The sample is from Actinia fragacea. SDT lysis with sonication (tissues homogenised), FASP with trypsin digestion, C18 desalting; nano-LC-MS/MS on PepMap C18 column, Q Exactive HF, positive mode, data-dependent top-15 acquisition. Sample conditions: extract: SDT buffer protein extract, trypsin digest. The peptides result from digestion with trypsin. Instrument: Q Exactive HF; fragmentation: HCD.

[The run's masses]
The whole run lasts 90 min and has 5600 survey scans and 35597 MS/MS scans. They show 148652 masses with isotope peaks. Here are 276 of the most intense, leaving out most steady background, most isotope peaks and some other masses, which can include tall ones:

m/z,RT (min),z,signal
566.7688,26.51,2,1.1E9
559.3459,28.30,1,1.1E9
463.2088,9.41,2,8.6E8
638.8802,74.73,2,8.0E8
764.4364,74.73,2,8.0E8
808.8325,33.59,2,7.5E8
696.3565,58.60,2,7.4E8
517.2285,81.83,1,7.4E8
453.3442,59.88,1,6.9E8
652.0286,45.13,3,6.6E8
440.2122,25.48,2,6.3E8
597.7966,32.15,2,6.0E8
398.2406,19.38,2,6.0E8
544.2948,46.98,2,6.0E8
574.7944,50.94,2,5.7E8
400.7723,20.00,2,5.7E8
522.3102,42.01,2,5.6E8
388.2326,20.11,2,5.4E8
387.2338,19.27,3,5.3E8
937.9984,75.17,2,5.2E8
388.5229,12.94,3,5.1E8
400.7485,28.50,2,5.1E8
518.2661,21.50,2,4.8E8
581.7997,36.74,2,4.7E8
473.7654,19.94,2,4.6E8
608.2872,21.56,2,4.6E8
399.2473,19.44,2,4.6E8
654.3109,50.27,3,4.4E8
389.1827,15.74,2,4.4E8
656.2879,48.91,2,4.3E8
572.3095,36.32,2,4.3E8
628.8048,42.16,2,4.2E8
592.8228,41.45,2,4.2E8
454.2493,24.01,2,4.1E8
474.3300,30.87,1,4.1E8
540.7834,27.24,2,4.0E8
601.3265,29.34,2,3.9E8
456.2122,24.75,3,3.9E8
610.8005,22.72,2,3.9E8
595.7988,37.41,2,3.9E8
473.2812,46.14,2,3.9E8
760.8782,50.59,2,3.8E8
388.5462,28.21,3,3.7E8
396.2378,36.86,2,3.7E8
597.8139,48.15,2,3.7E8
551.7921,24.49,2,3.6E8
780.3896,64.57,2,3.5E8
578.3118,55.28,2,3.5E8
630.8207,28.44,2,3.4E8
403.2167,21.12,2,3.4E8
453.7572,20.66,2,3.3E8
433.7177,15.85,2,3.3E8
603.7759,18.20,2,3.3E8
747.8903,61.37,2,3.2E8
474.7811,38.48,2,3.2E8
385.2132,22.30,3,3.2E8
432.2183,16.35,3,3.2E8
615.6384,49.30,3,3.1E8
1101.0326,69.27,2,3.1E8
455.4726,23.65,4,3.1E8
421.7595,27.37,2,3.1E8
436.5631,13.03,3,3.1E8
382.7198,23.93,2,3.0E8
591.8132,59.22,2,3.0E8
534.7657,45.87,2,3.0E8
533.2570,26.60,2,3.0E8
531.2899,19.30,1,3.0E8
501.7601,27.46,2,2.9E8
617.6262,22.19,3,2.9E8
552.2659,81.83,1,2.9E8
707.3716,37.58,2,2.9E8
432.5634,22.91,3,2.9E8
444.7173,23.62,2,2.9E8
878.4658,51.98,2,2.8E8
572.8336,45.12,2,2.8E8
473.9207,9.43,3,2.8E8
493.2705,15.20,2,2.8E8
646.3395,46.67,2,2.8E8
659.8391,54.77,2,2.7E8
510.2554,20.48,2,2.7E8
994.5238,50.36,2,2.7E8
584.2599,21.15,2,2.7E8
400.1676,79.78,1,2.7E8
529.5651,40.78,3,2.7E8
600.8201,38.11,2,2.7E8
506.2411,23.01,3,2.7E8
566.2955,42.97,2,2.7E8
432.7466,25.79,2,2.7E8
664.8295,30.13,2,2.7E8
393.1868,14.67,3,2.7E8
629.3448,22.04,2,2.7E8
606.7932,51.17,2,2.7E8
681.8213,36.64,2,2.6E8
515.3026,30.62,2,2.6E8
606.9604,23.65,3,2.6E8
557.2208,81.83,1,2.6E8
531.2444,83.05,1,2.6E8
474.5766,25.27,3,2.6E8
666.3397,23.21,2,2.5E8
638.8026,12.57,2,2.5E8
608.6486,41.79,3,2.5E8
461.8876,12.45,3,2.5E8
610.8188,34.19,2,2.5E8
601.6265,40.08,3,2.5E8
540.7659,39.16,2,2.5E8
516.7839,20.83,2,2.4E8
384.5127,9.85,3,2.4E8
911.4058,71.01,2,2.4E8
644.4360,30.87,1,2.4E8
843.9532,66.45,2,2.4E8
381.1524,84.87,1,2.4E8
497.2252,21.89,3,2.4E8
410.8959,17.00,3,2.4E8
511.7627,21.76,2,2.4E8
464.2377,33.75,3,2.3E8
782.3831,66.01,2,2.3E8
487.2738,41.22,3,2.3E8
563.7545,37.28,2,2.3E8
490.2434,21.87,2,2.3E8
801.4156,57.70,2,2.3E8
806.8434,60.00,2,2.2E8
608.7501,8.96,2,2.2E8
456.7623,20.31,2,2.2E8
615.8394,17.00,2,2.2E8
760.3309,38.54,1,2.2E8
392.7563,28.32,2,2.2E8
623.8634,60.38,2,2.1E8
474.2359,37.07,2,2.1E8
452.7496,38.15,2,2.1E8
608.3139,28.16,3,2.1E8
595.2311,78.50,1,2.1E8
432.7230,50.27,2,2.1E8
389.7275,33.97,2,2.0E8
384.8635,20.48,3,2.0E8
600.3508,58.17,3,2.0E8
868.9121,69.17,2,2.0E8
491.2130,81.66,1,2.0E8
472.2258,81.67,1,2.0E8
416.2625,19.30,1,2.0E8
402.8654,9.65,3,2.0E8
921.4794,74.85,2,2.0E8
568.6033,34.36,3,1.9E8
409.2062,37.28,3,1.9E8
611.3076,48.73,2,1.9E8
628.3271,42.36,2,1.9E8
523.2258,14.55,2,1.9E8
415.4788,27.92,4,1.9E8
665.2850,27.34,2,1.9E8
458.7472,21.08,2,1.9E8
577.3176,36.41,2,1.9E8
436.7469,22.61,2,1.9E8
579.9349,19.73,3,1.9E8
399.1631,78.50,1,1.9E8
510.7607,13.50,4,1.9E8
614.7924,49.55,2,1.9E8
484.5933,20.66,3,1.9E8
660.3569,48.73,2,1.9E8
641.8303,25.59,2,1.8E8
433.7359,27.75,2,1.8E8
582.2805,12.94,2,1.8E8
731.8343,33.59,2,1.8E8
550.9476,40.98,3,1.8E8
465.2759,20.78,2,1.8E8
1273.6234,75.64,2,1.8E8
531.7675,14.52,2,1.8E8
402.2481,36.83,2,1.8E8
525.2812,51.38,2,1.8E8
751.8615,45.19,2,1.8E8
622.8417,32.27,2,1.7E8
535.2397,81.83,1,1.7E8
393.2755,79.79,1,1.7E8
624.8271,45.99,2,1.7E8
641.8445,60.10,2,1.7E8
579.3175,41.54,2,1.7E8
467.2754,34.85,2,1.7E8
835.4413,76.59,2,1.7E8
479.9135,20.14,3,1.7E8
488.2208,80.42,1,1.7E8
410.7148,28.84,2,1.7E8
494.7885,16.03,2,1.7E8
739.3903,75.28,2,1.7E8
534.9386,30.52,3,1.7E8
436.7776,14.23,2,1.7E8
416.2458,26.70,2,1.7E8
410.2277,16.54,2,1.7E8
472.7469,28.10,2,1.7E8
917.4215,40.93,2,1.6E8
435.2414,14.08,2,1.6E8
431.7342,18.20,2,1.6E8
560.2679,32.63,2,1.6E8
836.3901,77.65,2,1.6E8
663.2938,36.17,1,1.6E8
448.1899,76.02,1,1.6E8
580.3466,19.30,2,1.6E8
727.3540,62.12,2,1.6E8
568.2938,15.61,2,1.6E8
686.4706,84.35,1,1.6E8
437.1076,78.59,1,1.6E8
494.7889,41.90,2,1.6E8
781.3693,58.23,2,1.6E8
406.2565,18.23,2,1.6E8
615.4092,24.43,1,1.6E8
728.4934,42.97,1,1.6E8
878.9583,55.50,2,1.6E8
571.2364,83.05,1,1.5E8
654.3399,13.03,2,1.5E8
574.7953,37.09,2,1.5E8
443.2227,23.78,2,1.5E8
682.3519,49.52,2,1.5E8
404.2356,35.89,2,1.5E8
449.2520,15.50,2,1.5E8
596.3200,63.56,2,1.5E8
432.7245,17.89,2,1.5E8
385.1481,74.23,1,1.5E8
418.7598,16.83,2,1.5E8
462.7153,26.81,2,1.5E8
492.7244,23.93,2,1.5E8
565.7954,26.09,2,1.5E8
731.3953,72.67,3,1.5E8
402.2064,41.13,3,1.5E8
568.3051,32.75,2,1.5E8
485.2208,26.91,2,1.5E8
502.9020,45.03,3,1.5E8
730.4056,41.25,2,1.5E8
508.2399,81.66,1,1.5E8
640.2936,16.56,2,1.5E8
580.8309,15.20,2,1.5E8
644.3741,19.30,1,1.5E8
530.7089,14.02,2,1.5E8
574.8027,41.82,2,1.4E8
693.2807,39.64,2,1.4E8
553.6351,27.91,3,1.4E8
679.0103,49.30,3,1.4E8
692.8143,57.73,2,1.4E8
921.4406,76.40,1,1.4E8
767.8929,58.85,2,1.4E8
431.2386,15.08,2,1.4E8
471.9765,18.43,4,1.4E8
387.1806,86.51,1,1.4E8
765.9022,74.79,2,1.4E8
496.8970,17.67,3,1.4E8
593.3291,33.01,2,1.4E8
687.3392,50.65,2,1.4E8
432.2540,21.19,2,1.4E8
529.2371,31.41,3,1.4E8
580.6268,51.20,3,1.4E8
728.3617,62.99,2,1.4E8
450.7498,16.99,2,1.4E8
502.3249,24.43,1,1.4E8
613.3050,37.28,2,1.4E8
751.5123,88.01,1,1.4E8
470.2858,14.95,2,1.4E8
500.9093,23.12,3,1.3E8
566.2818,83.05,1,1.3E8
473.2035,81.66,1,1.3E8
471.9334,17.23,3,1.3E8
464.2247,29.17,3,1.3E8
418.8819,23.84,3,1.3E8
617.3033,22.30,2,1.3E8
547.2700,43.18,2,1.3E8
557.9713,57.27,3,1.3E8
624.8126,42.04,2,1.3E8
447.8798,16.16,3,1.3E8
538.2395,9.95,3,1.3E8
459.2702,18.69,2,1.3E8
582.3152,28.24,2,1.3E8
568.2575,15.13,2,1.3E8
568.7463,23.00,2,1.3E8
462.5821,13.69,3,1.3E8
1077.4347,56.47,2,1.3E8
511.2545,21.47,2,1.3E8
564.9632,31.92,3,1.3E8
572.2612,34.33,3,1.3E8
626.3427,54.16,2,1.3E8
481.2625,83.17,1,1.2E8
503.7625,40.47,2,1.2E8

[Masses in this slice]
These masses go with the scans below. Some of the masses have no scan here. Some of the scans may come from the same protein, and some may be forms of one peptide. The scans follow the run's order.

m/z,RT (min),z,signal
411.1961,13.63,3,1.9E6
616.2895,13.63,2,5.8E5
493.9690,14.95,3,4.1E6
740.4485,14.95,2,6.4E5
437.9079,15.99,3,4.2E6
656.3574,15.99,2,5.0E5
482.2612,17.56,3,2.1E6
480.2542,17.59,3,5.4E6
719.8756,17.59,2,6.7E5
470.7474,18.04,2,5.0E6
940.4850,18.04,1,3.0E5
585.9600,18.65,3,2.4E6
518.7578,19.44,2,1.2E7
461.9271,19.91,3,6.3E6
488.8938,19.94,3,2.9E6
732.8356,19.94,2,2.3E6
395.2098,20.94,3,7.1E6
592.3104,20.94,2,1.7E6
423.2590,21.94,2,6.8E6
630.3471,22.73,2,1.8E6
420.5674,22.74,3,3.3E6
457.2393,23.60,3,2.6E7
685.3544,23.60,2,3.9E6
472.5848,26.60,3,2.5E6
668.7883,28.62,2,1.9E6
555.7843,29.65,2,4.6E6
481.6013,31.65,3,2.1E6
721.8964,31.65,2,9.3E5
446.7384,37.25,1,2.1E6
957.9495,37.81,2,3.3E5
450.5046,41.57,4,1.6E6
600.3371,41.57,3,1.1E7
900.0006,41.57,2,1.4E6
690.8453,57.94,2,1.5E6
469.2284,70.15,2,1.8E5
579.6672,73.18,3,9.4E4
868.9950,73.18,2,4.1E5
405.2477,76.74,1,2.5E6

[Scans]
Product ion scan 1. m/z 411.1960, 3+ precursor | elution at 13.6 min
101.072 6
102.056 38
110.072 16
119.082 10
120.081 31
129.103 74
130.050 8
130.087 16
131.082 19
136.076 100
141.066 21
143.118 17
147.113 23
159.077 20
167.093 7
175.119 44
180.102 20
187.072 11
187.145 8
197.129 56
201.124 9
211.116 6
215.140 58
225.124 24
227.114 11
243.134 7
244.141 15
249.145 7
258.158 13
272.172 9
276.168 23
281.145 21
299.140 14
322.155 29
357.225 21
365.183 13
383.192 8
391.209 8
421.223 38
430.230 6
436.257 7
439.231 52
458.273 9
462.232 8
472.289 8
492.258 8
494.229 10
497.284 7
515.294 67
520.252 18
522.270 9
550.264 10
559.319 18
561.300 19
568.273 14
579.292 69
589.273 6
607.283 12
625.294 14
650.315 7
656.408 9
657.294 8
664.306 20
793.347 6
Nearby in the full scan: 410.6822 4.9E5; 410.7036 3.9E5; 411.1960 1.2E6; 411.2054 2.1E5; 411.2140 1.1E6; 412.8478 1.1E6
Rank 1: SRFESGEYTR
Estimated probability: 0.99
Protein: Uncharacterized protein LOC116287130 isoform X1 (LOC116287130, A0A6P8HAV6, Actinia tenebrosa)
Ion assignments: immonium E = 102.056 | immonium F = 120.081 | immonium Y = 136.076 | y(1) = 175.119 | y(3)-H2O++ = 211.116 | b(2)-NH3 = 227.114 | b(2) = 244.141 | y(2)-H2O = 258.158 | y(2) = 276.168 | b(3) = 391.209 | y(3)-H2O = 421.223 | y(3) = 439.231 | a(4) = 492.258 | b(4) = 520.252 | y(4)-H2O = 550.264 | y(4) = 568.273 | a(5) = 579.292 | b(5)-H2O = 589.273 | b(5) = 607.283 | y(5) = 625.294 | b(6) = 664.306 | b(7) = 793.347

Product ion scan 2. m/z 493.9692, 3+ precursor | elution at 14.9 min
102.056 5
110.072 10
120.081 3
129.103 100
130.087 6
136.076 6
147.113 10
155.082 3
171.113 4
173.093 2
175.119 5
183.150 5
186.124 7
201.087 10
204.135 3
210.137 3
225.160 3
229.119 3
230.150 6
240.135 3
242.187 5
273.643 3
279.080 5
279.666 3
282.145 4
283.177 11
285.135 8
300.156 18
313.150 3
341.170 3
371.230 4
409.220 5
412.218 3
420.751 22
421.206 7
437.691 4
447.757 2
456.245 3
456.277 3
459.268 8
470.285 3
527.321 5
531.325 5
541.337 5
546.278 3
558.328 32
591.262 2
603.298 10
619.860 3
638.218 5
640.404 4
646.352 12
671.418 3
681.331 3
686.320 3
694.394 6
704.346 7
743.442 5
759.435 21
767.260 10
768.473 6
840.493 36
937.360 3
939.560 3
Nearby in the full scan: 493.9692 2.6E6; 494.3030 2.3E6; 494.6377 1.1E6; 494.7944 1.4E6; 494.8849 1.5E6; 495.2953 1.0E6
Rank 1: KADLVLPNGLNVVK
Estimated probability: 0.90
Protein: Glycogen [starch] synthase (LOC116286757, A0A6P8H1C4, Actinia tenebrosa)
Ion assignments: y(1)-H2O = 129.103 | y(1)-NH3 = 130.087 | y(1) = 147.113 | y(4)++ = 230.150 | y(8)++ = 420.751 | b(5) = 527.321 | b(6) = 640.404 | y(7) = 743.442 | y(8) = 840.493

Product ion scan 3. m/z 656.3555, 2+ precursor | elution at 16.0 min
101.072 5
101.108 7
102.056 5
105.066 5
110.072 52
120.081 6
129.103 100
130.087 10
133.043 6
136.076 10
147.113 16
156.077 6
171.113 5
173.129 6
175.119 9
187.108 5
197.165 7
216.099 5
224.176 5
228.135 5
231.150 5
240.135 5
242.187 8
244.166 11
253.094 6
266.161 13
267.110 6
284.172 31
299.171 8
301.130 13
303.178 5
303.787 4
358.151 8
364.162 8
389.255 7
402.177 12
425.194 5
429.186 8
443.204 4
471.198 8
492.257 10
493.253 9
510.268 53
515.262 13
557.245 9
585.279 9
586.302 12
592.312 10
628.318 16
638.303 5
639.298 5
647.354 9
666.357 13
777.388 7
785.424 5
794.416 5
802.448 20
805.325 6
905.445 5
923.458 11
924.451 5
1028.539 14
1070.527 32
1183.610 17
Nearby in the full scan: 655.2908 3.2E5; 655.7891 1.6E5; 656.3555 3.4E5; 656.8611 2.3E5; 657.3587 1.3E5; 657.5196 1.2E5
Rank 1: KLFEQGVPEHK
Estimated probability: 0.99
Protein: Uncharacterized protein LOC116287130 isoform X1 (LOC116287130, A0A6P8HAV6, Actinia tenebrosa)
Ion assignments: immonium Q = 101.072 | a(1) = 101.108 | immonium E = 102.056 | immonium H = 110.072 | immonium F = 120.081 | y(1)-H2O = 129.103 | y(1)-NH3 = 130.087 | y(1) = 147.113 | b(2)-H2O = 224.176 | b(2) = 242.187 | y(2)-H2O = 266.161 | int. EH = 267.110 | y(2) = 284.172 | int. PEH = 364.162 | b(3) = 389.255 | y(4)-H2O = 492.257 | y(4) = 510.268 | y(10)++ = 592.312 | parent-H2O++ = 647.354 | y(6) = 666.357 | y(7)-NH3 = 777.388 | b(7)-NH3 = 785.424 | y(7) = 794.416 | b(7) = 802.448 | y(8)-H2O = 905.445 | y(8) = 923.458 | b(9) = 1028.539 | y(9) = 1070.527 | y(10) = 1183.610

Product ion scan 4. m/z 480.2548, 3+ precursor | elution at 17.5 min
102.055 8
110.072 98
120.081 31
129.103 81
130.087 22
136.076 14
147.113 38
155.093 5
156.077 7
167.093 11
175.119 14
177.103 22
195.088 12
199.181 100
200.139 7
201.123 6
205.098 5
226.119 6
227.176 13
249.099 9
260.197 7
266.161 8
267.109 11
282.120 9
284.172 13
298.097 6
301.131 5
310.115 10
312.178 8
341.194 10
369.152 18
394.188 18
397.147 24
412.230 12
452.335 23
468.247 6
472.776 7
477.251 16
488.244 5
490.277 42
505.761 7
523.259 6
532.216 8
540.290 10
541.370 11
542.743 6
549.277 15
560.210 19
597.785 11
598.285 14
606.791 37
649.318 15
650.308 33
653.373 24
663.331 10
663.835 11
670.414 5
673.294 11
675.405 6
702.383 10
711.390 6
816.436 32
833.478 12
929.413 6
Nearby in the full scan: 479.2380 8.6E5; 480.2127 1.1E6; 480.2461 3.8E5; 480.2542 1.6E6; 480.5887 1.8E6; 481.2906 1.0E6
Rank 1: LIDSGHYIQAGHK
Estimated probability: 0.99
Protein: Uncharacterized protein LOC116287130 isoform X1 (LOC116287130, A0A6P8HAV6, Actinia tenebrosa)
Ion assignments: immonium H = 110.072 | y(1)-H2O = 129.103 | y(1)-NH3 = 130.087 | immonium Y = 136.076 | y(1) = 147.113 | int. GH-CO = 167.093 | int. GH = 195.088 | a(2) = 199.181 | b(2) = 227.176 | y(2)-H2O = 266.161 | int. SGH = 282.120 | y(2) = 284.172 | int. HY = 301.131 | y(3) = 341.194 | int. DSGH = 397.147 | y(4) = 412.230 | b(5)-H2O = 468.247 | y(8)++ = 477.251 | y(9)++ = 505.761 | y(5)-NH3 = 523.259 | y(5) = 540.290 | y(10)++ = 549.277 | y(11)-H2O++ = 597.785 | y(11)-H2O++ isotope = 598.285 | y(11)++ = 606.791 | y(6) = 653.373 | y(12)++ = 663.331 | y(12)++ isotope = 663.835 | y(7) = 816.436

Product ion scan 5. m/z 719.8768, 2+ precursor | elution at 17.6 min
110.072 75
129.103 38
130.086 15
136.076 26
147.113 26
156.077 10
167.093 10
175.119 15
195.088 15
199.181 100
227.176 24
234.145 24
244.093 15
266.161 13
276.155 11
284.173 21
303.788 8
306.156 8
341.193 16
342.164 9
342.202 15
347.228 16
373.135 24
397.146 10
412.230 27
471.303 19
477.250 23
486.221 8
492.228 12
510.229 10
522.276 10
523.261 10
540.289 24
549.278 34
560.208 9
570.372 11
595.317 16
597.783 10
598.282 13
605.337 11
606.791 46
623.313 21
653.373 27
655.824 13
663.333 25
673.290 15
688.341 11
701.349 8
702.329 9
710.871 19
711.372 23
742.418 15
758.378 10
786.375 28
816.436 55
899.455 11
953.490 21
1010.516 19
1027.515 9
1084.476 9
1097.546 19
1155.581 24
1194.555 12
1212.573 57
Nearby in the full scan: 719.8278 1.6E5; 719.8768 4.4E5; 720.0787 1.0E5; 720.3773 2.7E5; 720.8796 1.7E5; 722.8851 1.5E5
Same neutral mass as scan 4, in a different charge state and at about the same time. Recurring here: that scan's y(4), y(5), y(6), y(7), y(8)++, y(10)++, y(11)++ and y(12)++.
Rank 1: LIDSGHYIQAGHK
Estimated probability: 0.99
Protein: Uncharacterized protein LOC116287130 isoform X1 (LOC116287130, A0A6P8HAV6, Actinia tenebrosa)
Ion assignments: immonium H = 110.072 | y(1)-H2O = 129.103 | y(1)-NH3 = 130.086 | immonium Y = 136.076 | y(1) = 147.113 | int. GH-CO = 167.093 | int. GH = 195.088 | a(2) = 199.181 | b(2) = 227.176 | y(2)-H2O = 266.161 | y(2) = 284.173 | y(3) = 341.193 | b(3) = 342.202 | int. DSGH = 397.146 | y(4) = 412.230 | y(8)++ = 477.250 | y(5)-NH3 = 523.261 | y(5) = 540.289 | y(10)++ = 549.278 | a(6) = 595.317 | y(11)-H2O++ = 597.783 | y(11)-NH3++ = 598.282 | y(11)++ = 606.791 | b(6) = 623.313 | y(6) = 653.373 | y(12)++ = 663.333 | parent-H2O++ = 710.871 | parent-H2O++ isotope = 711.372 | a(7) = 758.378 | b(7) = 786.375 | y(7) = 816.436 | b(8) = 899.455 | y(8) = 953.490 | y(9) = 1010.516 | b(9) = 1027.515 | y(10) = 1097.546 | b(11) = 1155.581 | y(11)-H2O = 1194.555 | y(11) = 1212.573

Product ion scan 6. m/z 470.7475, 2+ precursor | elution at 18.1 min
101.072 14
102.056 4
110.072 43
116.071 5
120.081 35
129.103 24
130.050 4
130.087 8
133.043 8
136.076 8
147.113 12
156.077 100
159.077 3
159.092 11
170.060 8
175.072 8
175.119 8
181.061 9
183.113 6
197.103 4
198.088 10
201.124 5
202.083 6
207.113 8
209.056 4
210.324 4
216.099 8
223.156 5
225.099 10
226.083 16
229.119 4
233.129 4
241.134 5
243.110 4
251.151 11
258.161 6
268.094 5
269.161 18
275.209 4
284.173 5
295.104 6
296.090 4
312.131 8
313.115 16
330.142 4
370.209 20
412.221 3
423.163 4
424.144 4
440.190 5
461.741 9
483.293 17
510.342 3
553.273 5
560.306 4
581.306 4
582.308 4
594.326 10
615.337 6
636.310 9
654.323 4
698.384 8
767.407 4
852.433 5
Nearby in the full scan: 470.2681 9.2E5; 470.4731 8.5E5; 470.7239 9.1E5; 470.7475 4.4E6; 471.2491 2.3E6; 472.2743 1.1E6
Rank 1: QNSQLTLH
Estimated probability: 0.99
Protein: Cholinesterase 1-like (LOC116287350, A0A6P8HBL6, Actinia tenebrosa)
Ion assignments: a(1) = 101.072 | immonium H = 110.072 | y(1) = 156.077 | int. SQ-H2O = 198.088 | int. NS = 202.083 | int. SQ = 216.099 | b(2)-H2O = 225.099 | b(2)-NH3 = 226.083 | b(2) = 243.110 | y(2)-H2O = 251.151 | y(2) = 269.161 | b(3)-H2O = 312.131 | b(3)-NH3 = 313.115 | b(3) = 330.142 | y(3) = 370.209 | b(4)-H2O = 440.190 | parent-H2O++ = 461.741 | y(4) = 483.293 | b(5)-H2O = 553.273 | y(5)-NH3 = 594.326 | b(6)-H2O = 654.323 | y(6) = 698.384 | b(7)-H2O = 767.407

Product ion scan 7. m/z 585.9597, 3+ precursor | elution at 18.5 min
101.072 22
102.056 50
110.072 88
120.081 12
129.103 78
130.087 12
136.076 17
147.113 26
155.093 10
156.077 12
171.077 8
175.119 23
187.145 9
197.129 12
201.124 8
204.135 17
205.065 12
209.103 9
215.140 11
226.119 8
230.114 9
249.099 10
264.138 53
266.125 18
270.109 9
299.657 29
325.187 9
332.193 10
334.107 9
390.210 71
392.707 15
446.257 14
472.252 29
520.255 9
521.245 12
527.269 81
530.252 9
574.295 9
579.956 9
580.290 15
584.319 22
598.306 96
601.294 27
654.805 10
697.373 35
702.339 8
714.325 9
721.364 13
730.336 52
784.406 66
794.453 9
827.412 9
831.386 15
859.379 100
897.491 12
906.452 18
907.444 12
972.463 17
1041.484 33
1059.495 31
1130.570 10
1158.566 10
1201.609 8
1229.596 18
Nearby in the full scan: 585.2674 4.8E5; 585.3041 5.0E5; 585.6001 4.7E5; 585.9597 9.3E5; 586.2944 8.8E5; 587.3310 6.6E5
Rank 1: no peptide assigned

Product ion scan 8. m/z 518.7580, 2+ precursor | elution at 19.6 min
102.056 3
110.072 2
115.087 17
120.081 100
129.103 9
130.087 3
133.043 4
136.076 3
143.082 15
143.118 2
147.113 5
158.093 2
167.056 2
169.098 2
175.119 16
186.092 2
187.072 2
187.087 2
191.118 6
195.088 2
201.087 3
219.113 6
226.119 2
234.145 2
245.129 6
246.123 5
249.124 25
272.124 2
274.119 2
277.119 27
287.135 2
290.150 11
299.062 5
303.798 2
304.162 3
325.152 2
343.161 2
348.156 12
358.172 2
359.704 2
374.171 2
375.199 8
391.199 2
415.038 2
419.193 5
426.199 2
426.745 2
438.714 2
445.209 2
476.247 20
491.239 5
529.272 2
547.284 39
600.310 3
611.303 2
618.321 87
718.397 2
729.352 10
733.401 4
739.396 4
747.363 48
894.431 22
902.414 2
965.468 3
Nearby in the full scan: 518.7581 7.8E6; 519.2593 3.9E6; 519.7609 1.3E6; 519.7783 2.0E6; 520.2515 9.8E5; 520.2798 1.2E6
Rank 1: no peptide assigned

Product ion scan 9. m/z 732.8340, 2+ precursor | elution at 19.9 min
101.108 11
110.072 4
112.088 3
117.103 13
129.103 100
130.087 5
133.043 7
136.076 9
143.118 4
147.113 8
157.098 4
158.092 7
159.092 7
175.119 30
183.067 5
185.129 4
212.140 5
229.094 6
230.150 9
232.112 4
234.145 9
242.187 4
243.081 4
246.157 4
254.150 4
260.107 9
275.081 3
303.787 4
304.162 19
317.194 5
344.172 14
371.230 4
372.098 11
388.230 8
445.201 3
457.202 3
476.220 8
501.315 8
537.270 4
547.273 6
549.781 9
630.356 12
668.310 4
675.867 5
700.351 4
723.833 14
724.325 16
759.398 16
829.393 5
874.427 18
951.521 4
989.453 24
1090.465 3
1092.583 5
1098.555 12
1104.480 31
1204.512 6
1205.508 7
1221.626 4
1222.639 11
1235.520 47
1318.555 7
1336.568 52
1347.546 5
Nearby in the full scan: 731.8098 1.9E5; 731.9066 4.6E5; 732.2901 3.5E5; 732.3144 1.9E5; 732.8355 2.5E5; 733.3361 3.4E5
Rank 1: KTMDDDEELAAAR
Estimated probability: 0.99
Protein: Uncharacterized protein LOC116287130 isoform X1 (LOC116287130, A0A6P8HAV6, Actinia tenebrosa)
Ion assignments: a(1) = 101.108 | immonium R-NH3 = 112.088 | y(1)-NH3 = 158.092 | y(1) = 175.119 | int. LA = 185.129 | b(2)-H2O = 212.140 | b(2) = 230.150 | y(2) = 246.157 | y(3) = 317.194 | y(4) = 388.230 | b(4) = 476.220 | y(5) = 501.315 | y(6) = 630.356 | parent-H2O++ = 723.833 | parent-NH3++ = 724.325 | y(7) = 759.398 | y(8) = 874.427 | y(9) = 989.453 | y(10) = 1104.480 | y(11) = 1235.520 | y(12)-H2O = 1318.555 | y(12) = 1336.568

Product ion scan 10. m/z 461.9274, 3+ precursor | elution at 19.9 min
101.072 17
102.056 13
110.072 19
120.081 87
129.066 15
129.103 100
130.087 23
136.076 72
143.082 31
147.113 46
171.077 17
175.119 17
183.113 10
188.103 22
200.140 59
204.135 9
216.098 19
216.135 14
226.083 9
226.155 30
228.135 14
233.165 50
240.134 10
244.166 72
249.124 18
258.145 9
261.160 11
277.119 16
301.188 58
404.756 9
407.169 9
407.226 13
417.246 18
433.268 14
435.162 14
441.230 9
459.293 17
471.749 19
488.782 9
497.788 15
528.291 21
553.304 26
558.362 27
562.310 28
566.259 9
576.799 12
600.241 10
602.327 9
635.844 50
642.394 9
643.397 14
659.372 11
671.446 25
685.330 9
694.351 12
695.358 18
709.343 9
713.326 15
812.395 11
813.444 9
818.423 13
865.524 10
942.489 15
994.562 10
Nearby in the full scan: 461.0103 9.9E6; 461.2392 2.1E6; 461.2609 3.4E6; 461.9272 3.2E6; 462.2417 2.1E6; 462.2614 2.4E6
Rank 1: IFEEGHLVSKPK
Estimated probability: 0.99
Protein: Uncharacterized protein LOC116287130 isoform X1 (LOC116287130, A0A6P8HAV6, Actinia tenebrosa)
Ion assignments: immonium E = 102.056 | immonium H = 110.072 | immonium F = 120.081 | y(1)-H2O = 129.103 | y(1)-NH3 = 130.087 | y(1) = 147.113 | y(2)-H2O = 226.155 | a(2) = 233.165 | y(2) = 244.166 | b(2) = 261.160 | y(7)++ = 404.756 | y(8)++ = 433.268 | y(4) = 459.293 | y(9)-H2O++ = 488.782 | y(9)++ = 497.788 | y(10)-H2O++ = 553.304 | y(5) = 558.362 | y(10)++ = 562.310 | y(11)++ = 635.844 | y(6) = 671.446 | a(6) = 685.330 | b(6) = 713.326 | y(8) = 865.524 | y(9) = 994.562

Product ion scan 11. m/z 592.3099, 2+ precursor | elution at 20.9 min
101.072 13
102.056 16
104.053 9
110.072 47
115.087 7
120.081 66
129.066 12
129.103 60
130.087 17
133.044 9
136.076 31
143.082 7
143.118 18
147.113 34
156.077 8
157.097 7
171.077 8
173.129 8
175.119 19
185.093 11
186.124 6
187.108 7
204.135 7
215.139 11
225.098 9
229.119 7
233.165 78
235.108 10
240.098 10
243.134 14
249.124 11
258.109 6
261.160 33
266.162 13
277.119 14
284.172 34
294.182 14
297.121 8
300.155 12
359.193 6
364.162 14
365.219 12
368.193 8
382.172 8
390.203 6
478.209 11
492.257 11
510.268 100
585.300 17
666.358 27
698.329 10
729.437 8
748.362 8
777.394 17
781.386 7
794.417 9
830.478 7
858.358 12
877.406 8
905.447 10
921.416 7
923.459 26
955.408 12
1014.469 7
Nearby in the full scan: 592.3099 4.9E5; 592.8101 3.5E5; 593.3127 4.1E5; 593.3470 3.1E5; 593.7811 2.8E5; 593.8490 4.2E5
Compared with scan 3, the neutral mass is about 128.09 Da lighter. The peaks in common include scan 3's y(1), y(2), y(4), y(6), y(7) and y(8). Moved by the same mass: that scan's b(3) to 261.160 (b(2) here).
Rank 1: LFEQGVPEHK
Estimated probability: 0.99
Protein: Uncharacterized protein LOC116287130 isoform X1 (LOC116287130, A0A6P8HAV6, Actinia tenebrosa)
Ion assignments: immonium Q = 101.072 | immonium E = 102.056 | immonium H = 110.072 | immonium F = 120.081 | y(1)-H2O = 129.103 | y(1)-NH3 = 130.087 | y(1) = 147.113 | int. GV = 157.097 | a(2) = 233.165 | int. EQ-H2O = 240.098 | int. FE-CO = 249.124 | int. EQ = 258.109 | b(2) = 261.160 | y(2)-H2O = 266.162 | int. FE = 277.119 | y(2) = 284.172 | int. PEH = 364.162 | b(3) = 390.203 | y(4)-H2O = 492.257 | y(4) = 510.268 | y(6) = 666.358 | y(7)-NH3 = 777.394 | y(7) = 794.417 | y(8)-H2O = 905.447 | y(8) = 923.459

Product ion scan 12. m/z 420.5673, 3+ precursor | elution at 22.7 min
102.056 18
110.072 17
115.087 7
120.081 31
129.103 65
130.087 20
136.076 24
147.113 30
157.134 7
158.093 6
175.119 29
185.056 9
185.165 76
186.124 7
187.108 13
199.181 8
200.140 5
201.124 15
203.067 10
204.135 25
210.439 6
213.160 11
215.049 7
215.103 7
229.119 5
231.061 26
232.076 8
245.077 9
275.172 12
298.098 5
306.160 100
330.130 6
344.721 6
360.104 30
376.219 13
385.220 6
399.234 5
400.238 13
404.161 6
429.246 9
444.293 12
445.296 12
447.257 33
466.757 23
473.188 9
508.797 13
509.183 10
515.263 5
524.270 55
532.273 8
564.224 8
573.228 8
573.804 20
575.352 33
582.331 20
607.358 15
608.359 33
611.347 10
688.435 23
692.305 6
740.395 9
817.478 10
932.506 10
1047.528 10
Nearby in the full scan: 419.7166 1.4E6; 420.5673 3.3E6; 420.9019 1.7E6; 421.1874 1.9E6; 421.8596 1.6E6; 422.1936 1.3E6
Rank 1: LVDDELKATAGK
Estimated probability: 0.99
Protein: Uncharacterized protein LOC116287130 isoform X1 (LOC116287130, A0A6P8HAV6, Actinia tenebrosa)
Ion assignments: immonium E = 102.056 | y(1)-H2O = 129.103 | y(1)-NH3 = 130.087 | y(1) = 147.113 | a(2) = 185.165 | y(2)-H2O = 186.124 | y(2)-NH3 = 187.108 | int. KA = 200.140 | int. DD-CO = 203.067 | y(2) = 204.135 | b(2) = 213.160 | int. VD = 215.103 | int. DD = 231.061 | int. DE = 245.077 | y(3) = 275.172 | int. VDD = 330.130 | y(7)++ = 344.721 | int. DDE = 360.104 | y(4) = 376.219 | y(8)-H2O++ = 400.238 | y(5)-H2O = 429.246 | y(5) = 447.257 | y(9)++ = 466.757 | int. DDEL = 473.188 | y(10)-H2O++ = 515.263 | y(10)++ = 524.270 | y(11)++ = 573.804 | y(6) = 575.352 | y(7) = 688.435 | y(8) = 817.478 | y(9) = 932.506 | y(10) = 1047.528

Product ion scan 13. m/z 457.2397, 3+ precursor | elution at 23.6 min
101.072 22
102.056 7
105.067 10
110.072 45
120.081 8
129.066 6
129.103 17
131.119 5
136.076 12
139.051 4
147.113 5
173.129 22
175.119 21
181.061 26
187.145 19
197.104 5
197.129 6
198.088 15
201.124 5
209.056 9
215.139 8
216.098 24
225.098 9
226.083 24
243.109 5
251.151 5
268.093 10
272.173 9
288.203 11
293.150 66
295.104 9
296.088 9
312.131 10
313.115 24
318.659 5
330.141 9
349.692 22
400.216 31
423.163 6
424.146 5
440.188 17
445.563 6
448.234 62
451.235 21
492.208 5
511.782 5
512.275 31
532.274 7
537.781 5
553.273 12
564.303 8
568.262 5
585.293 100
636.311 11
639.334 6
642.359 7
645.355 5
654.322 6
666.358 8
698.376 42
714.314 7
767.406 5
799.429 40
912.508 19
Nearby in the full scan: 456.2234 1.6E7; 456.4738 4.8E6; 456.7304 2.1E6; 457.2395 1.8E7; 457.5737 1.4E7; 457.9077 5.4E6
Compared with scan 6, this peptide measures about 429.22 Da heavier. The peaks in common include that scan's b(2) and b(3). Shifted by that mass: scan 6's y(1) to 585.293 (y(4) here), y(2) to 698.376 (y(5) here), y(3) to 799.429 (y(6) here), y(4) to 912.508 (y(7) here).
Rank 1: QNSQLTLHC[Carbamidomethyl]LR
Estimated probability: 0.99
Protein: Cholinesterase 1-like (LOC116287350, A0A6P8HBL6, Actinia tenebrosa)
Ion assignments: a(1) = 101.072 | immonium H = 110.072 | y(1) = 175.119 | int. LT-CO = 187.145 | int. LT-H2O = 197.129 | int. SQ-H2O = 198.088 | int. LT = 215.139 | int. SQ = 216.098 | b(2)-H2O = 225.098 | b(2)-NH3 = 226.083 | b(2) = 243.109 | int. LH = 251.151 | y(2) = 288.203 | y(4)++ = 293.150 | b(3)-H2O = 312.131 | b(3)-NH3 = 313.115 | b(3) = 330.141 | y(5)++ = 349.692 | y(6)++ = 400.216 | b(4)-H2O = 440.188 | y(3) = 448.234 | parent-H2O+++ = 451.235 | y(8)-H2O++ = 511.782 | y(8)-NH3++ = 512.275 | b(5)-H2O = 553.273 | y(9)++ = 564.303 | y(4)-NH3 = 568.262 | y(4) = 585.293 | b(6)-H2O = 654.322 | y(5) = 698.376 | b(7)-H2O = 767.406 | y(6) = 799.429 | y(7) = 912.508

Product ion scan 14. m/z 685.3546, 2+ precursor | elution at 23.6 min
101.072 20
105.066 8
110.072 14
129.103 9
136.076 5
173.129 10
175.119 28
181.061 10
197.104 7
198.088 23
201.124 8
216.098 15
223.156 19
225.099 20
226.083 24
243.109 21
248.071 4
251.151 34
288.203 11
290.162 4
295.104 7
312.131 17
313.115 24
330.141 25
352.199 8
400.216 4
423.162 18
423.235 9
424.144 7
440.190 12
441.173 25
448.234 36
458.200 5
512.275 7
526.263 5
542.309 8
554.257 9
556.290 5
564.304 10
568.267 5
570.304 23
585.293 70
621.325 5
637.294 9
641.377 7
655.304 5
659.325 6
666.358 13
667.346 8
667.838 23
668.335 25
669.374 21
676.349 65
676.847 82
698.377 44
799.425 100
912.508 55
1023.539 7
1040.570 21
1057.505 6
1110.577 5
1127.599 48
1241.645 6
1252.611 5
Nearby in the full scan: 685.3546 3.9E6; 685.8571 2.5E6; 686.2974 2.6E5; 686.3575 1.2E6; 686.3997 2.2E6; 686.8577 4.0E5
The same neutral mass as scan 13, at another charge and at about the same time. Shared peaks include that scan's y(2), y(3), y(4), y(5), y(6), y(6)++, y(7) and y(9)++.
Rank 1: QNSQLTLHC[Carbamidomethyl]LR
Estimated probability: 0.99
Protein: Cholinesterase 1-like (LOC116287350, A0A6P8HBL6, Actinia tenebrosa)
Ion assignments: a(1) = 101.072 | immonium H = 110.072 | y(1) = 175.119 | int. SQ-H2O = 198.088 | int. SQ = 216.098 | int. LH-CO = 223.156 | b(2)-H2O = 225.099 | b(2)-NH3 = 226.083 | b(2) = 243.109 | int. LH = 251.151 | y(2) = 288.203 | b(3)-H2O = 312.131 | b(3)-NH3 = 313.115 | b(3) = 330.141 | int. TLH = 352.199 | y(6)++ = 400.216 | b(4)-H2O = 440.190 | b(4)-NH3 = 441.173 | y(3) = 448.234 | b(4) = 458.200 | y(8)-NH3++ = 512.275 | b(5)-NH3 = 554.257 | y(9)++ = 564.304 | y(4)-NH3 = 568.267 | y(4) = 585.293 | y(10)++ = 621.325 | b(6)-NH3 = 655.304 | parent-H2O++ = 676.349 | parent-NH3++ = 676.847 | y(5) = 698.377 | y(6) = 799.425 | y(7) = 912.508 | y(8)-NH3 = 1023.539 | y(8) = 1040.570 | y(9)-NH3 = 1110.577 | y(9) = 1127.599 | y(10) = 1241.645

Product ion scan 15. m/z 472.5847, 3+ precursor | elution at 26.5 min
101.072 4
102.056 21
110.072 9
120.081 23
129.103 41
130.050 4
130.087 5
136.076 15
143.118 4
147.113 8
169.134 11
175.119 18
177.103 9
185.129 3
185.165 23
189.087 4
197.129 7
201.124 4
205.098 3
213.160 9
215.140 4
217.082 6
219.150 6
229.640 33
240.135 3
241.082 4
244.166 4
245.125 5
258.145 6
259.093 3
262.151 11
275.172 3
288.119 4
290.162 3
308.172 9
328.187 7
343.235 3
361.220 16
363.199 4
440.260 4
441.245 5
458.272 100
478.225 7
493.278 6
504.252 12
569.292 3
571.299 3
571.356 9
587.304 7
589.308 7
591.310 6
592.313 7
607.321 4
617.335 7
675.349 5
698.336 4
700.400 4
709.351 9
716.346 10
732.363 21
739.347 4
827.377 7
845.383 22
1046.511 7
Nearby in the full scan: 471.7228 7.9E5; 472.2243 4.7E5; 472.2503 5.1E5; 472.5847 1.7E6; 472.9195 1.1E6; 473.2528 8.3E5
Rank 1: unidentified

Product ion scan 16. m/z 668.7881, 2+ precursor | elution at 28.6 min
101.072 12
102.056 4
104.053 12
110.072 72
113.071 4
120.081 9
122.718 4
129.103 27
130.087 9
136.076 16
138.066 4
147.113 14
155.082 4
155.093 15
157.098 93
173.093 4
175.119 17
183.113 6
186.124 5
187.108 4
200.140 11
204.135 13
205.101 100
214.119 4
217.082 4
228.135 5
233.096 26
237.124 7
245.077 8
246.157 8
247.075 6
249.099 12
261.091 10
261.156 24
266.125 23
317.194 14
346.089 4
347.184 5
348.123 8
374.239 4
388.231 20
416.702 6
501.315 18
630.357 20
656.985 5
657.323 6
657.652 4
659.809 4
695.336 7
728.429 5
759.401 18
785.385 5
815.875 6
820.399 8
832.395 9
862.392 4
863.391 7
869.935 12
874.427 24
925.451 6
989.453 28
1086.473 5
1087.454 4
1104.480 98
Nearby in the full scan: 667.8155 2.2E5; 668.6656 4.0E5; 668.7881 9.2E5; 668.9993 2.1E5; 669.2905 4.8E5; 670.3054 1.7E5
Against scan 9, the neutral mass is about 128.09 Da lighter. The peaks in common include that scan's y(3), y(4), y(5), y(6), y(7), y(8), y(9) and y(10). Moved by the same mass: scan 9's b(4) to 348.123 (b(3) here).
Rank 1: TMDDDEELAAAR
Estimated probability: 0.99
Protein: Uncharacterized protein LOC116287130 isoform X1 (LOC116287130, A0A6P8HAV6, Actinia tenebrosa)
Ion assignments: immonium E = 102.056 | immonium M = 104.053 | y(1) = 175.119 | a(2) = 205.101 | int. AAA = 214.119 | int. DE-CO = 217.082 | b(2) = 233.096 | int. DE = 245.077 | y(2) = 246.157 | int. MD = 247.075 | y(3) = 317.194 | int. DDD = 346.089 | b(3) = 348.123 | y(4) = 388.231 | y(5) = 501.315 | y(6) = 630.357 | y(7) = 759.401 | y(8) = 874.427 | y(9) = 989.453 | y(10)-H2O = 1086.473 | y(10)-NH3 = 1087.454 | y(10) = 1104.480

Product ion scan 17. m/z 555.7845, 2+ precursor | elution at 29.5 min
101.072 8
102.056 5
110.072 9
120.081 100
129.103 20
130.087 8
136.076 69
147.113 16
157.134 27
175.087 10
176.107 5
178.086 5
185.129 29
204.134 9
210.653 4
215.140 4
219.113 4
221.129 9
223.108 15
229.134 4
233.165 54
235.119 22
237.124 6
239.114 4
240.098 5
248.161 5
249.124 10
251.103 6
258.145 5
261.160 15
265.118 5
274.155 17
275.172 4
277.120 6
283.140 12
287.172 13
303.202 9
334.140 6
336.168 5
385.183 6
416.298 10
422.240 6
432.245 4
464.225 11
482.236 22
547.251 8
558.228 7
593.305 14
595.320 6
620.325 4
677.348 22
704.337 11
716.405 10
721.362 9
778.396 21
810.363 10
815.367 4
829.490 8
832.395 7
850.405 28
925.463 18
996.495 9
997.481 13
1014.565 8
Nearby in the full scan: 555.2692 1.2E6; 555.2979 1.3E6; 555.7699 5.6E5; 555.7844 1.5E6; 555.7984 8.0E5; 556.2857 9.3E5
Rank 1: LFEQGNFQK
Estimated probability: 0.99
Protein: Uncharacterized protein LOC116287130 isoform X1 (LOC116287130, A0A6P8HAV6, Actinia tenebrosa)
Ion assignments: immonium Q = 101.072 | immonium E = 102.056 | immonium F = 120.081 | y(1)-H2O = 129.103 | y(1)-NH3 = 130.087 | y(1) = 147.113 | a(2) = 233.165 | y(2)-NH3 = 258.145 | b(2) = 261.160 | y(2) = 275.172 | y(3) = 422.240 | y(5) = 593.305 | y(6)-NH3 = 704.337 | y(6) = 721.362 | y(7)-H2O = 832.395 | y(7) = 850.405 | y(8) = 997.481

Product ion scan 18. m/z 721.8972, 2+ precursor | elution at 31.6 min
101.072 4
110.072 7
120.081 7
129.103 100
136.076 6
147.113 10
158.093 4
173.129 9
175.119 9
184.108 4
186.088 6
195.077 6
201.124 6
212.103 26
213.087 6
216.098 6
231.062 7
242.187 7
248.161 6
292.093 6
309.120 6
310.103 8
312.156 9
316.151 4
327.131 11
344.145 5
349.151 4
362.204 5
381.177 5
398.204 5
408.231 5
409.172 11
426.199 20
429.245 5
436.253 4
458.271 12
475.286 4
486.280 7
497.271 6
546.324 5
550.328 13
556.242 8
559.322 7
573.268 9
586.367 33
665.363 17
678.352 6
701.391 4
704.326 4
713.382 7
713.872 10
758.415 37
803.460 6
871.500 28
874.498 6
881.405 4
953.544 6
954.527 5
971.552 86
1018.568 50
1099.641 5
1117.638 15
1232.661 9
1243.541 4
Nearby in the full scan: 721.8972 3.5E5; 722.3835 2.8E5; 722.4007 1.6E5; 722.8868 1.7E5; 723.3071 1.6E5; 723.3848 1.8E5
Rank 1: DDIKPASGLALNTK
Estimated probability: 0.99
Protein: Uncharacterized protein LOC116287130 isoform X1 (LOC116287130, A0A6P8HAV6, Actinia tenebrosa)
Ion assignments: y(1)-H2O = 129.103 | y(1) = 147.113 | int. ASG = 216.098 | b(2) = 231.062 | y(2) = 248.161 | a(3) = 316.151 | b(3) = 344.145 | y(3) = 362.204 | y(9)-NH3++ = 429.245 | y(4) = 475.286 | y(10)++ = 486.280 | int. PASGLA = 497.271 | y(5) = 546.324 | y(11)++ = 550.328 | parent-NH3++ = 713.382 | y(8) = 803.460 | y(9) = 874.498 | y(10)-H2O = 953.544 | y(10)-NH3 = 954.527 | y(10) = 971.552 | y(11) = 1099.641

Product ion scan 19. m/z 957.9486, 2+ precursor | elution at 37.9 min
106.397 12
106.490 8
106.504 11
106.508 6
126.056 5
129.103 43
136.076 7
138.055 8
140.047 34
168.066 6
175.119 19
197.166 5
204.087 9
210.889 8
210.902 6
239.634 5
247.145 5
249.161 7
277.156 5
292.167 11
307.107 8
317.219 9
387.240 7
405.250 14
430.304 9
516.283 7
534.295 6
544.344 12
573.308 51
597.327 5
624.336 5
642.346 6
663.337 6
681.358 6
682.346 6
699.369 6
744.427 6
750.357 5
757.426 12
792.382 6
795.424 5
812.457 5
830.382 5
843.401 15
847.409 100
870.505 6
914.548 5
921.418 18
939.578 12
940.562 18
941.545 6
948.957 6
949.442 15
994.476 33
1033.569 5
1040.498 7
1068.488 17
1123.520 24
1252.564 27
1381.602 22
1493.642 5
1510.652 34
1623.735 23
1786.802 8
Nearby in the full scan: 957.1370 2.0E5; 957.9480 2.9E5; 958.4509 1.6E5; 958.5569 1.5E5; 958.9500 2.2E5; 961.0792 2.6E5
Rank 1: KYIEEEEFPGSMTAQR
Estimated probability: 0.99
Protein: Uncharacterized protein LOC116287130 isoform X1 (LOC116287130, A0A6P8HAV6, Actinia tenebrosa)
Ion assignments: immonium Y = 136.076 | y(1) = 175.119 | int. YI-CO = 249.161 | int. YI = 277.156 | b(2) = 292.167 | b(3)-H2O = 387.240 | b(3) = 405.250 | b(4)-H2O = 516.283 | b(4) = 534.295 | b(5) = 663.337 | y(7) = 750.357 | b(6) = 792.382 | y(8)-NH3 = 830.382 | y(8) = 847.409 | b(7) = 921.418 | parent-NH3++ = 949.442 | y(9) = 994.476 | a(8) = 1040.498 | b(8) = 1068.488 | y(10) = 1123.520 | y(11) = 1252.564 | y(12) = 1381.602 | y(13) = 1510.652 | y(14) = 1623.735 | y(15) = 1786.802

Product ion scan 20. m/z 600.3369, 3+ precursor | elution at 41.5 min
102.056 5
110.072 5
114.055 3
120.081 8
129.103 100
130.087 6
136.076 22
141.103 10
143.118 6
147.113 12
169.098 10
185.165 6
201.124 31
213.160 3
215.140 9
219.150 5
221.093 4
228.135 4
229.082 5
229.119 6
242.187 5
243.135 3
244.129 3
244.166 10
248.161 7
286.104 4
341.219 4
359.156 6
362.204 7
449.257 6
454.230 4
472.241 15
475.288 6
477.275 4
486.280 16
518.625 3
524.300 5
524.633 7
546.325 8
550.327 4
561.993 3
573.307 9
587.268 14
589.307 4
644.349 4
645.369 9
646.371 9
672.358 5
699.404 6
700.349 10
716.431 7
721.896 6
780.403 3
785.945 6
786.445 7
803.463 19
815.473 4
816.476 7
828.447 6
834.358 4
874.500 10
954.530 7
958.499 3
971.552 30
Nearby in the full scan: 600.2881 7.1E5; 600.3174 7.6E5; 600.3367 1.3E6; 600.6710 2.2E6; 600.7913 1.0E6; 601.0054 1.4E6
Against scan 18, the neutral mass is about 356.21 Da heavier. Recurring here: that scan's y(3), y(4), y(5), y(8), y(9), y(10), y(10)++ and y(11)++. Moved by the same mass: scan 18's b(2) to 587.268 (b(5) here), b(3) to 700.349 (b(6) here).
Rank 1: DLKDDIKPASGLALNTK
Estimated probability: 0.99
Protein: Uncharacterized protein LOC116287130 isoform X1 (LOC116287130, A0A6P8HAV6, Actinia tenebrosa)
Ion assignments: y(1)-H2O = 129.103 | y(1)-NH3 = 130.087 | int. PA-CO = 141.103 | y(1) = 147.113 | int. PA = 169.098 | a(2) = 201.124 | int. LN = 228.135 | b(2) = 229.119 | int. LK = 242.187 | int. KD = 244.129 | y(2) = 248.161 | int. KDD = 359.156 | y(3) = 362.204 | b(4)-H2O = 454.230 | b(4) = 472.241 | y(4) = 475.288 | y(10)-H2O++ = 477.275 | y(10)++ = 486.280 | y(15)+++ = 524.300 | y(15)+++ isotope = 524.633 | y(5) = 546.325 | y(11)++ = 550.327 | y(16)+++ = 561.993 | b(5) = 587.268 | a(6) = 672.358 | y(7)-NH3 = 699.404 | b(6) = 700.349 | y(7) = 716.431 | y(14)++ = 721.896 | y(15)++ = 785.945 | y(15)++ isotope = 786.445 | y(8) = 803.463 | b(7) = 828.447 | y(9) = 874.500 | y(10)-NH3 = 954.530 | y(10) = 971.552

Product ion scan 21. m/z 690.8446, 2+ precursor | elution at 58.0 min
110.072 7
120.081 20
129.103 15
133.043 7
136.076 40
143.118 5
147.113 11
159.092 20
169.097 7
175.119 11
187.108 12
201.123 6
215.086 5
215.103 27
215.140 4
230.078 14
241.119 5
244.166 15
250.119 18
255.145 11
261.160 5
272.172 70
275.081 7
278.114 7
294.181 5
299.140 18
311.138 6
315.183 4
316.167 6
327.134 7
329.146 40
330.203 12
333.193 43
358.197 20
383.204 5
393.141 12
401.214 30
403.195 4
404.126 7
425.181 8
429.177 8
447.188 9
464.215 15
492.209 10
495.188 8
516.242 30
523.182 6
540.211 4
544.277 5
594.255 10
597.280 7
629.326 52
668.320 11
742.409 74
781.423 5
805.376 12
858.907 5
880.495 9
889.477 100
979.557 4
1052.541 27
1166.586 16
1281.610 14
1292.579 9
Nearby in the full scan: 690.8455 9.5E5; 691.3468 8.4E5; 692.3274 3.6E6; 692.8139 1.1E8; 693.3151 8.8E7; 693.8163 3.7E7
Rank 1: VDNYFLLDEPR
Estimated probability: 0.99
Protein: Cholinesterase 1-like (LOC116287350, A0A6P8HBL6, Actinia tenebrosa)
Ion assignments: immonium F = 120.081 | immonium Y = 136.076 | y(1) = 175.119 | a(2) = 187.108 | b(2) = 215.103 | int. DN = 230.078 | int. NY-CO = 250.119 | y(2)-NH3 = 255.145 | int. FL = 261.160 | y(2) = 272.172 | int. NY = 278.114 | b(3)-H2O = 311.138 | b(3) = 329.146 | y(3)-H2O = 383.204 | int. DNY = 393.141 | y(3) = 401.214 | int. NYF = 425.181 | a(4) = 464.215 | b(4) = 492.209 | y(4) = 516.242 | int. DNYF = 540.211 | y(5) = 629.326 | y(6) = 742.409 | y(7) = 889.477 | y(8) = 1052.541 | y(9) = 1166.586 | y(10) = 1281.610

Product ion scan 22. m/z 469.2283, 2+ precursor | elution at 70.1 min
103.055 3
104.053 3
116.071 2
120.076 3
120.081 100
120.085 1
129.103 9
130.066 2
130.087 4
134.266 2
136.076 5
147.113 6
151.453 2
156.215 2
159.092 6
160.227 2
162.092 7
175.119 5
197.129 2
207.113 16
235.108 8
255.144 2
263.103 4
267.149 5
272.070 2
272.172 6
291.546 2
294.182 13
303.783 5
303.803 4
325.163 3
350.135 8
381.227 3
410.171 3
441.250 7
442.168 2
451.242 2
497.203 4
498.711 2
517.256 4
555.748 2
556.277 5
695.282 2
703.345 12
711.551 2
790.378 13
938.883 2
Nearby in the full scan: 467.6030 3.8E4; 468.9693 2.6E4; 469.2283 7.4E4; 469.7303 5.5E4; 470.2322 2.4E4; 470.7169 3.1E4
Rank 1: FSFDFFK
Estimated probability: 0.99
Protein: Bifunctional arginine demethylase and lysyl-hydroxylase psr-1-like (LOC116304513, A0A6P8ISG0, Actinia tenebrosa)
Ion assignments: immonium F = 120.081 | y(1)-H2O = 129.103 | y(1)-NH3 = 130.087 | y(1) = 147.113 | a(2) = 207.113 | b(2) = 235.108 | int. FD = 263.103 | y(2) = 294.182 | int. SFD = 350.135 | int. FDF = 410.171 | y(3) = 441.250 | b(4) = 497.203 | y(4) = 556.277 | y(5) = 703.345 | y(6) = 790.378

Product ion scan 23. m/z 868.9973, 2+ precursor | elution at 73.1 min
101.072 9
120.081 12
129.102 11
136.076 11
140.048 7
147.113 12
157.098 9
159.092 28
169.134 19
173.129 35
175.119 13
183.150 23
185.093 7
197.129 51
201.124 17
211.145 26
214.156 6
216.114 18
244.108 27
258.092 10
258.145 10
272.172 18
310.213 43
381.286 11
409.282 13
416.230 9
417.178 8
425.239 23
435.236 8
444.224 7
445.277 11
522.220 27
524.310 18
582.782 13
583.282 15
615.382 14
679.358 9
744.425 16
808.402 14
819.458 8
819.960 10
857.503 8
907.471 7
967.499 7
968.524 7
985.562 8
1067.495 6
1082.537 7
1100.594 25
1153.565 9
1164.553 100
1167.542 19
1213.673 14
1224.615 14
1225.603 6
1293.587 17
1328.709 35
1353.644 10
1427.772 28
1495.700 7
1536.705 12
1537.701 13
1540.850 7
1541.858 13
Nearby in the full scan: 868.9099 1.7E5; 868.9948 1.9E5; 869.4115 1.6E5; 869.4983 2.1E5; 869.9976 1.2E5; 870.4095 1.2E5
Rank 1: VPIVDIDQIEGLNAIK
Estimated probability: 0.99
Protein: Mucin-like protein (LOC116299391, A0A6P8I9S8, Actinia tenebrosa)
Ion assignments: immonium Q = 101.072 | y(1)-H2O = 129.102 | y(1) = 147.113 | a(2) = 169.134 | b(2) = 197.129 | b(3) = 310.213 | a(4) = 381.286 | b(4) = 409.282 | int. PIVD = 425.239 | y(4) = 445.277 | b(5) = 524.310 | y(6) = 615.382 | y(7) = 744.425 | y(15)++ = 819.458 | y(15)++ isotope = 819.960 | y(8) = 857.503 | y(9) = 985.562 | y(10) = 1100.594 | y(11) = 1213.673 | y(12) = 1328.709 | y(13) = 1427.772 | y(14) = 1540.850 | y(14) isotope = 1541.858

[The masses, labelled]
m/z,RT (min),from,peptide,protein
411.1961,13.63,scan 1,SRFESGEYTR,Uncharacterized protein LOC116287130 isoform X1 (A0A6P8HAV6)
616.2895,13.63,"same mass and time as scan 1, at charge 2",SRFESGEYTR,Uncharacterized protein LOC116287130 isoform X1 (A0A6P8HAV6)
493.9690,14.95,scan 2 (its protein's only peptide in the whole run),KADLVLPNGLNVVK,Glycogen [starch] synthase (A0A6P8H1C4) (rests on one peptide)
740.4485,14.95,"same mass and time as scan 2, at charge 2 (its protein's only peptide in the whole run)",KADLVLPNGLNVVK,Glycogen [starch] synthase (A0A6P8H1C4) (rests on one peptide)
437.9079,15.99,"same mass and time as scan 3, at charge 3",KLFEQGVPEHK,Uncharacterized protein LOC116287130 isoform X1 (A0A6P8HAV6)
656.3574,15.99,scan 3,KLFEQGVPEHK,Uncharacterized protein LOC116287130 isoform X1 (A0A6P8HAV6)
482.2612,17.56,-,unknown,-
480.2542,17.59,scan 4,LIDSGHYIQAGHK,Uncharacterized protein LOC116287130 isoform X1 (A0A6P8HAV6)
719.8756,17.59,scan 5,LIDSGHYIQAGHK,Uncharacterized protein LOC116287130 isoform X1 (A0A6P8HAV6)
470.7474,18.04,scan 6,QNSQLTLH,Cholinesterase 1-like (A0A6P8HBL6)
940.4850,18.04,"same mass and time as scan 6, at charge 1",QNSQLTLH,Cholinesterase 1-like (A0A6P8HBL6)
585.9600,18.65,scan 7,unknown,-
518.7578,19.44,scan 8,unknown,-
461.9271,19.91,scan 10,IFEEGHLVSKPK,Uncharacterized protein LOC116287130 isoform X1 (A0A6P8HAV6)
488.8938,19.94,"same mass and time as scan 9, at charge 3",KTMDDDEELAAAR,Uncharacterized protein LOC116287130 isoform X1 (A0A6P8HAV6)
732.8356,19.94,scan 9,KTMDDDEELAAAR,Uncharacterized protein LOC116287130 isoform X1 (A0A6P8HAV6)
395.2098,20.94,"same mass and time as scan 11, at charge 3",LFEQGVPEHK,Uncharacterized protein LOC116287130 isoform X1 (A0A6P8HAV6)
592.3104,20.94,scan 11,LFEQGVPEHK,Uncharacterized protein LOC116287130 isoform X1 (A0A6P8HAV6)
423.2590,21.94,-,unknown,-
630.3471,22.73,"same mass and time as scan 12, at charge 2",LVDDELKATAGK,Uncharacterized protein LOC116287130 isoform X1 (A0A6P8HAV6)
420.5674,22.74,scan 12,LVDDELKATAGK,Uncharacterized protein LOC116287130 isoform X1 (A0A6P8HAV6)
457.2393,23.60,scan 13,QNSQLTLHC[Carbamidomethyl]LR,Cholinesterase 1-like (A0A6P8HBL6)
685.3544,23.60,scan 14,QNSQLTLHC[Carbamidomethyl]LR,Cholinesterase 1-like (A0A6P8HBL6)
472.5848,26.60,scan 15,unknown,-
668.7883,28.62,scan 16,TMDDDEELAAAR,Uncharacterized protein LOC116287130 isoform X1 (A0A6P8HAV6)
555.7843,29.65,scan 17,LFEQGNFQK,Uncharacterized protein LOC116287130 isoform X1 (A0A6P8HAV6)
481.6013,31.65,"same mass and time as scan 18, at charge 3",DDIKPASGLALNTK,Uncharacterized protein LOC116287130 isoform X1 (A0A6P8HAV6)
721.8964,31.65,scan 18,DDIKPASGLALNTK,Uncharacterized protein LOC116287130 isoform X1 (A0A6P8HAV6)
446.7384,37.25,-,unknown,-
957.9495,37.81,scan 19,KYIEEEEFPGSMTAQR,Uncharacterized protein LOC116287130 isoform X1 (A0A6P8HAV6)
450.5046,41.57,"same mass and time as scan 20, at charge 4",DLKDDIKPASGLALNTK,Uncharacterized protein LOC116287130 isoform X1 (A0A6P8HAV6)
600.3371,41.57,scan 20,DLKDDIKPASGLALNTK,Uncharacterized protein LOC116287130 isoform X1 (A0A6P8HAV6)
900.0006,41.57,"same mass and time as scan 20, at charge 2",DLKDDIKPASGLALNTK,Uncharacterized protein LOC116287130 isoform X1 (A0A6P8HAV6)
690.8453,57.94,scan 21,VDNYFLLDEPR,Cholinesterase 1-like (A0A6P8HBL6)
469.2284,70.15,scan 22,FSFDFFK,Bifunctional arginine demethylase and lysyl-hydroxylase psr-1-like (A0A6P8ISG0)
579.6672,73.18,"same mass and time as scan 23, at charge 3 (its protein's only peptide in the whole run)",VPIVDIDQIEGLNAIK,Mucin-like protein (A0A6P8I9S8) (rests on one peptide)
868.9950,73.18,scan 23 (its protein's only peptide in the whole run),VPIVDIDQIEGLNAIK,Mucin-like protein (A0A6P8I9S8) (rests on one peptide)
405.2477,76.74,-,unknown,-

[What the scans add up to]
- Scans 1, 3, 4, 5, 9, 10, 11, 12, 16, 17, 18, 19 and 20: 12 peptides of Uncharacterized protein LOC116287130 isoform X1 (LOC116287130, A0A6P8HAV6, Actinia tenebrosa). These scans cover residues 173-189, 290-299, 432-443, 546-558, 641-651, 687-699, 708-735 and 775-783 of its 892 residues.
- Scans 6, 13, 14 and 21: 3 peptides of Cholinesterase 1-like (LOC116287350, A0A6P8HBL6, Actinia tenebrosa). These scans cover residues 284-294 and 315-325 of its 601 residues.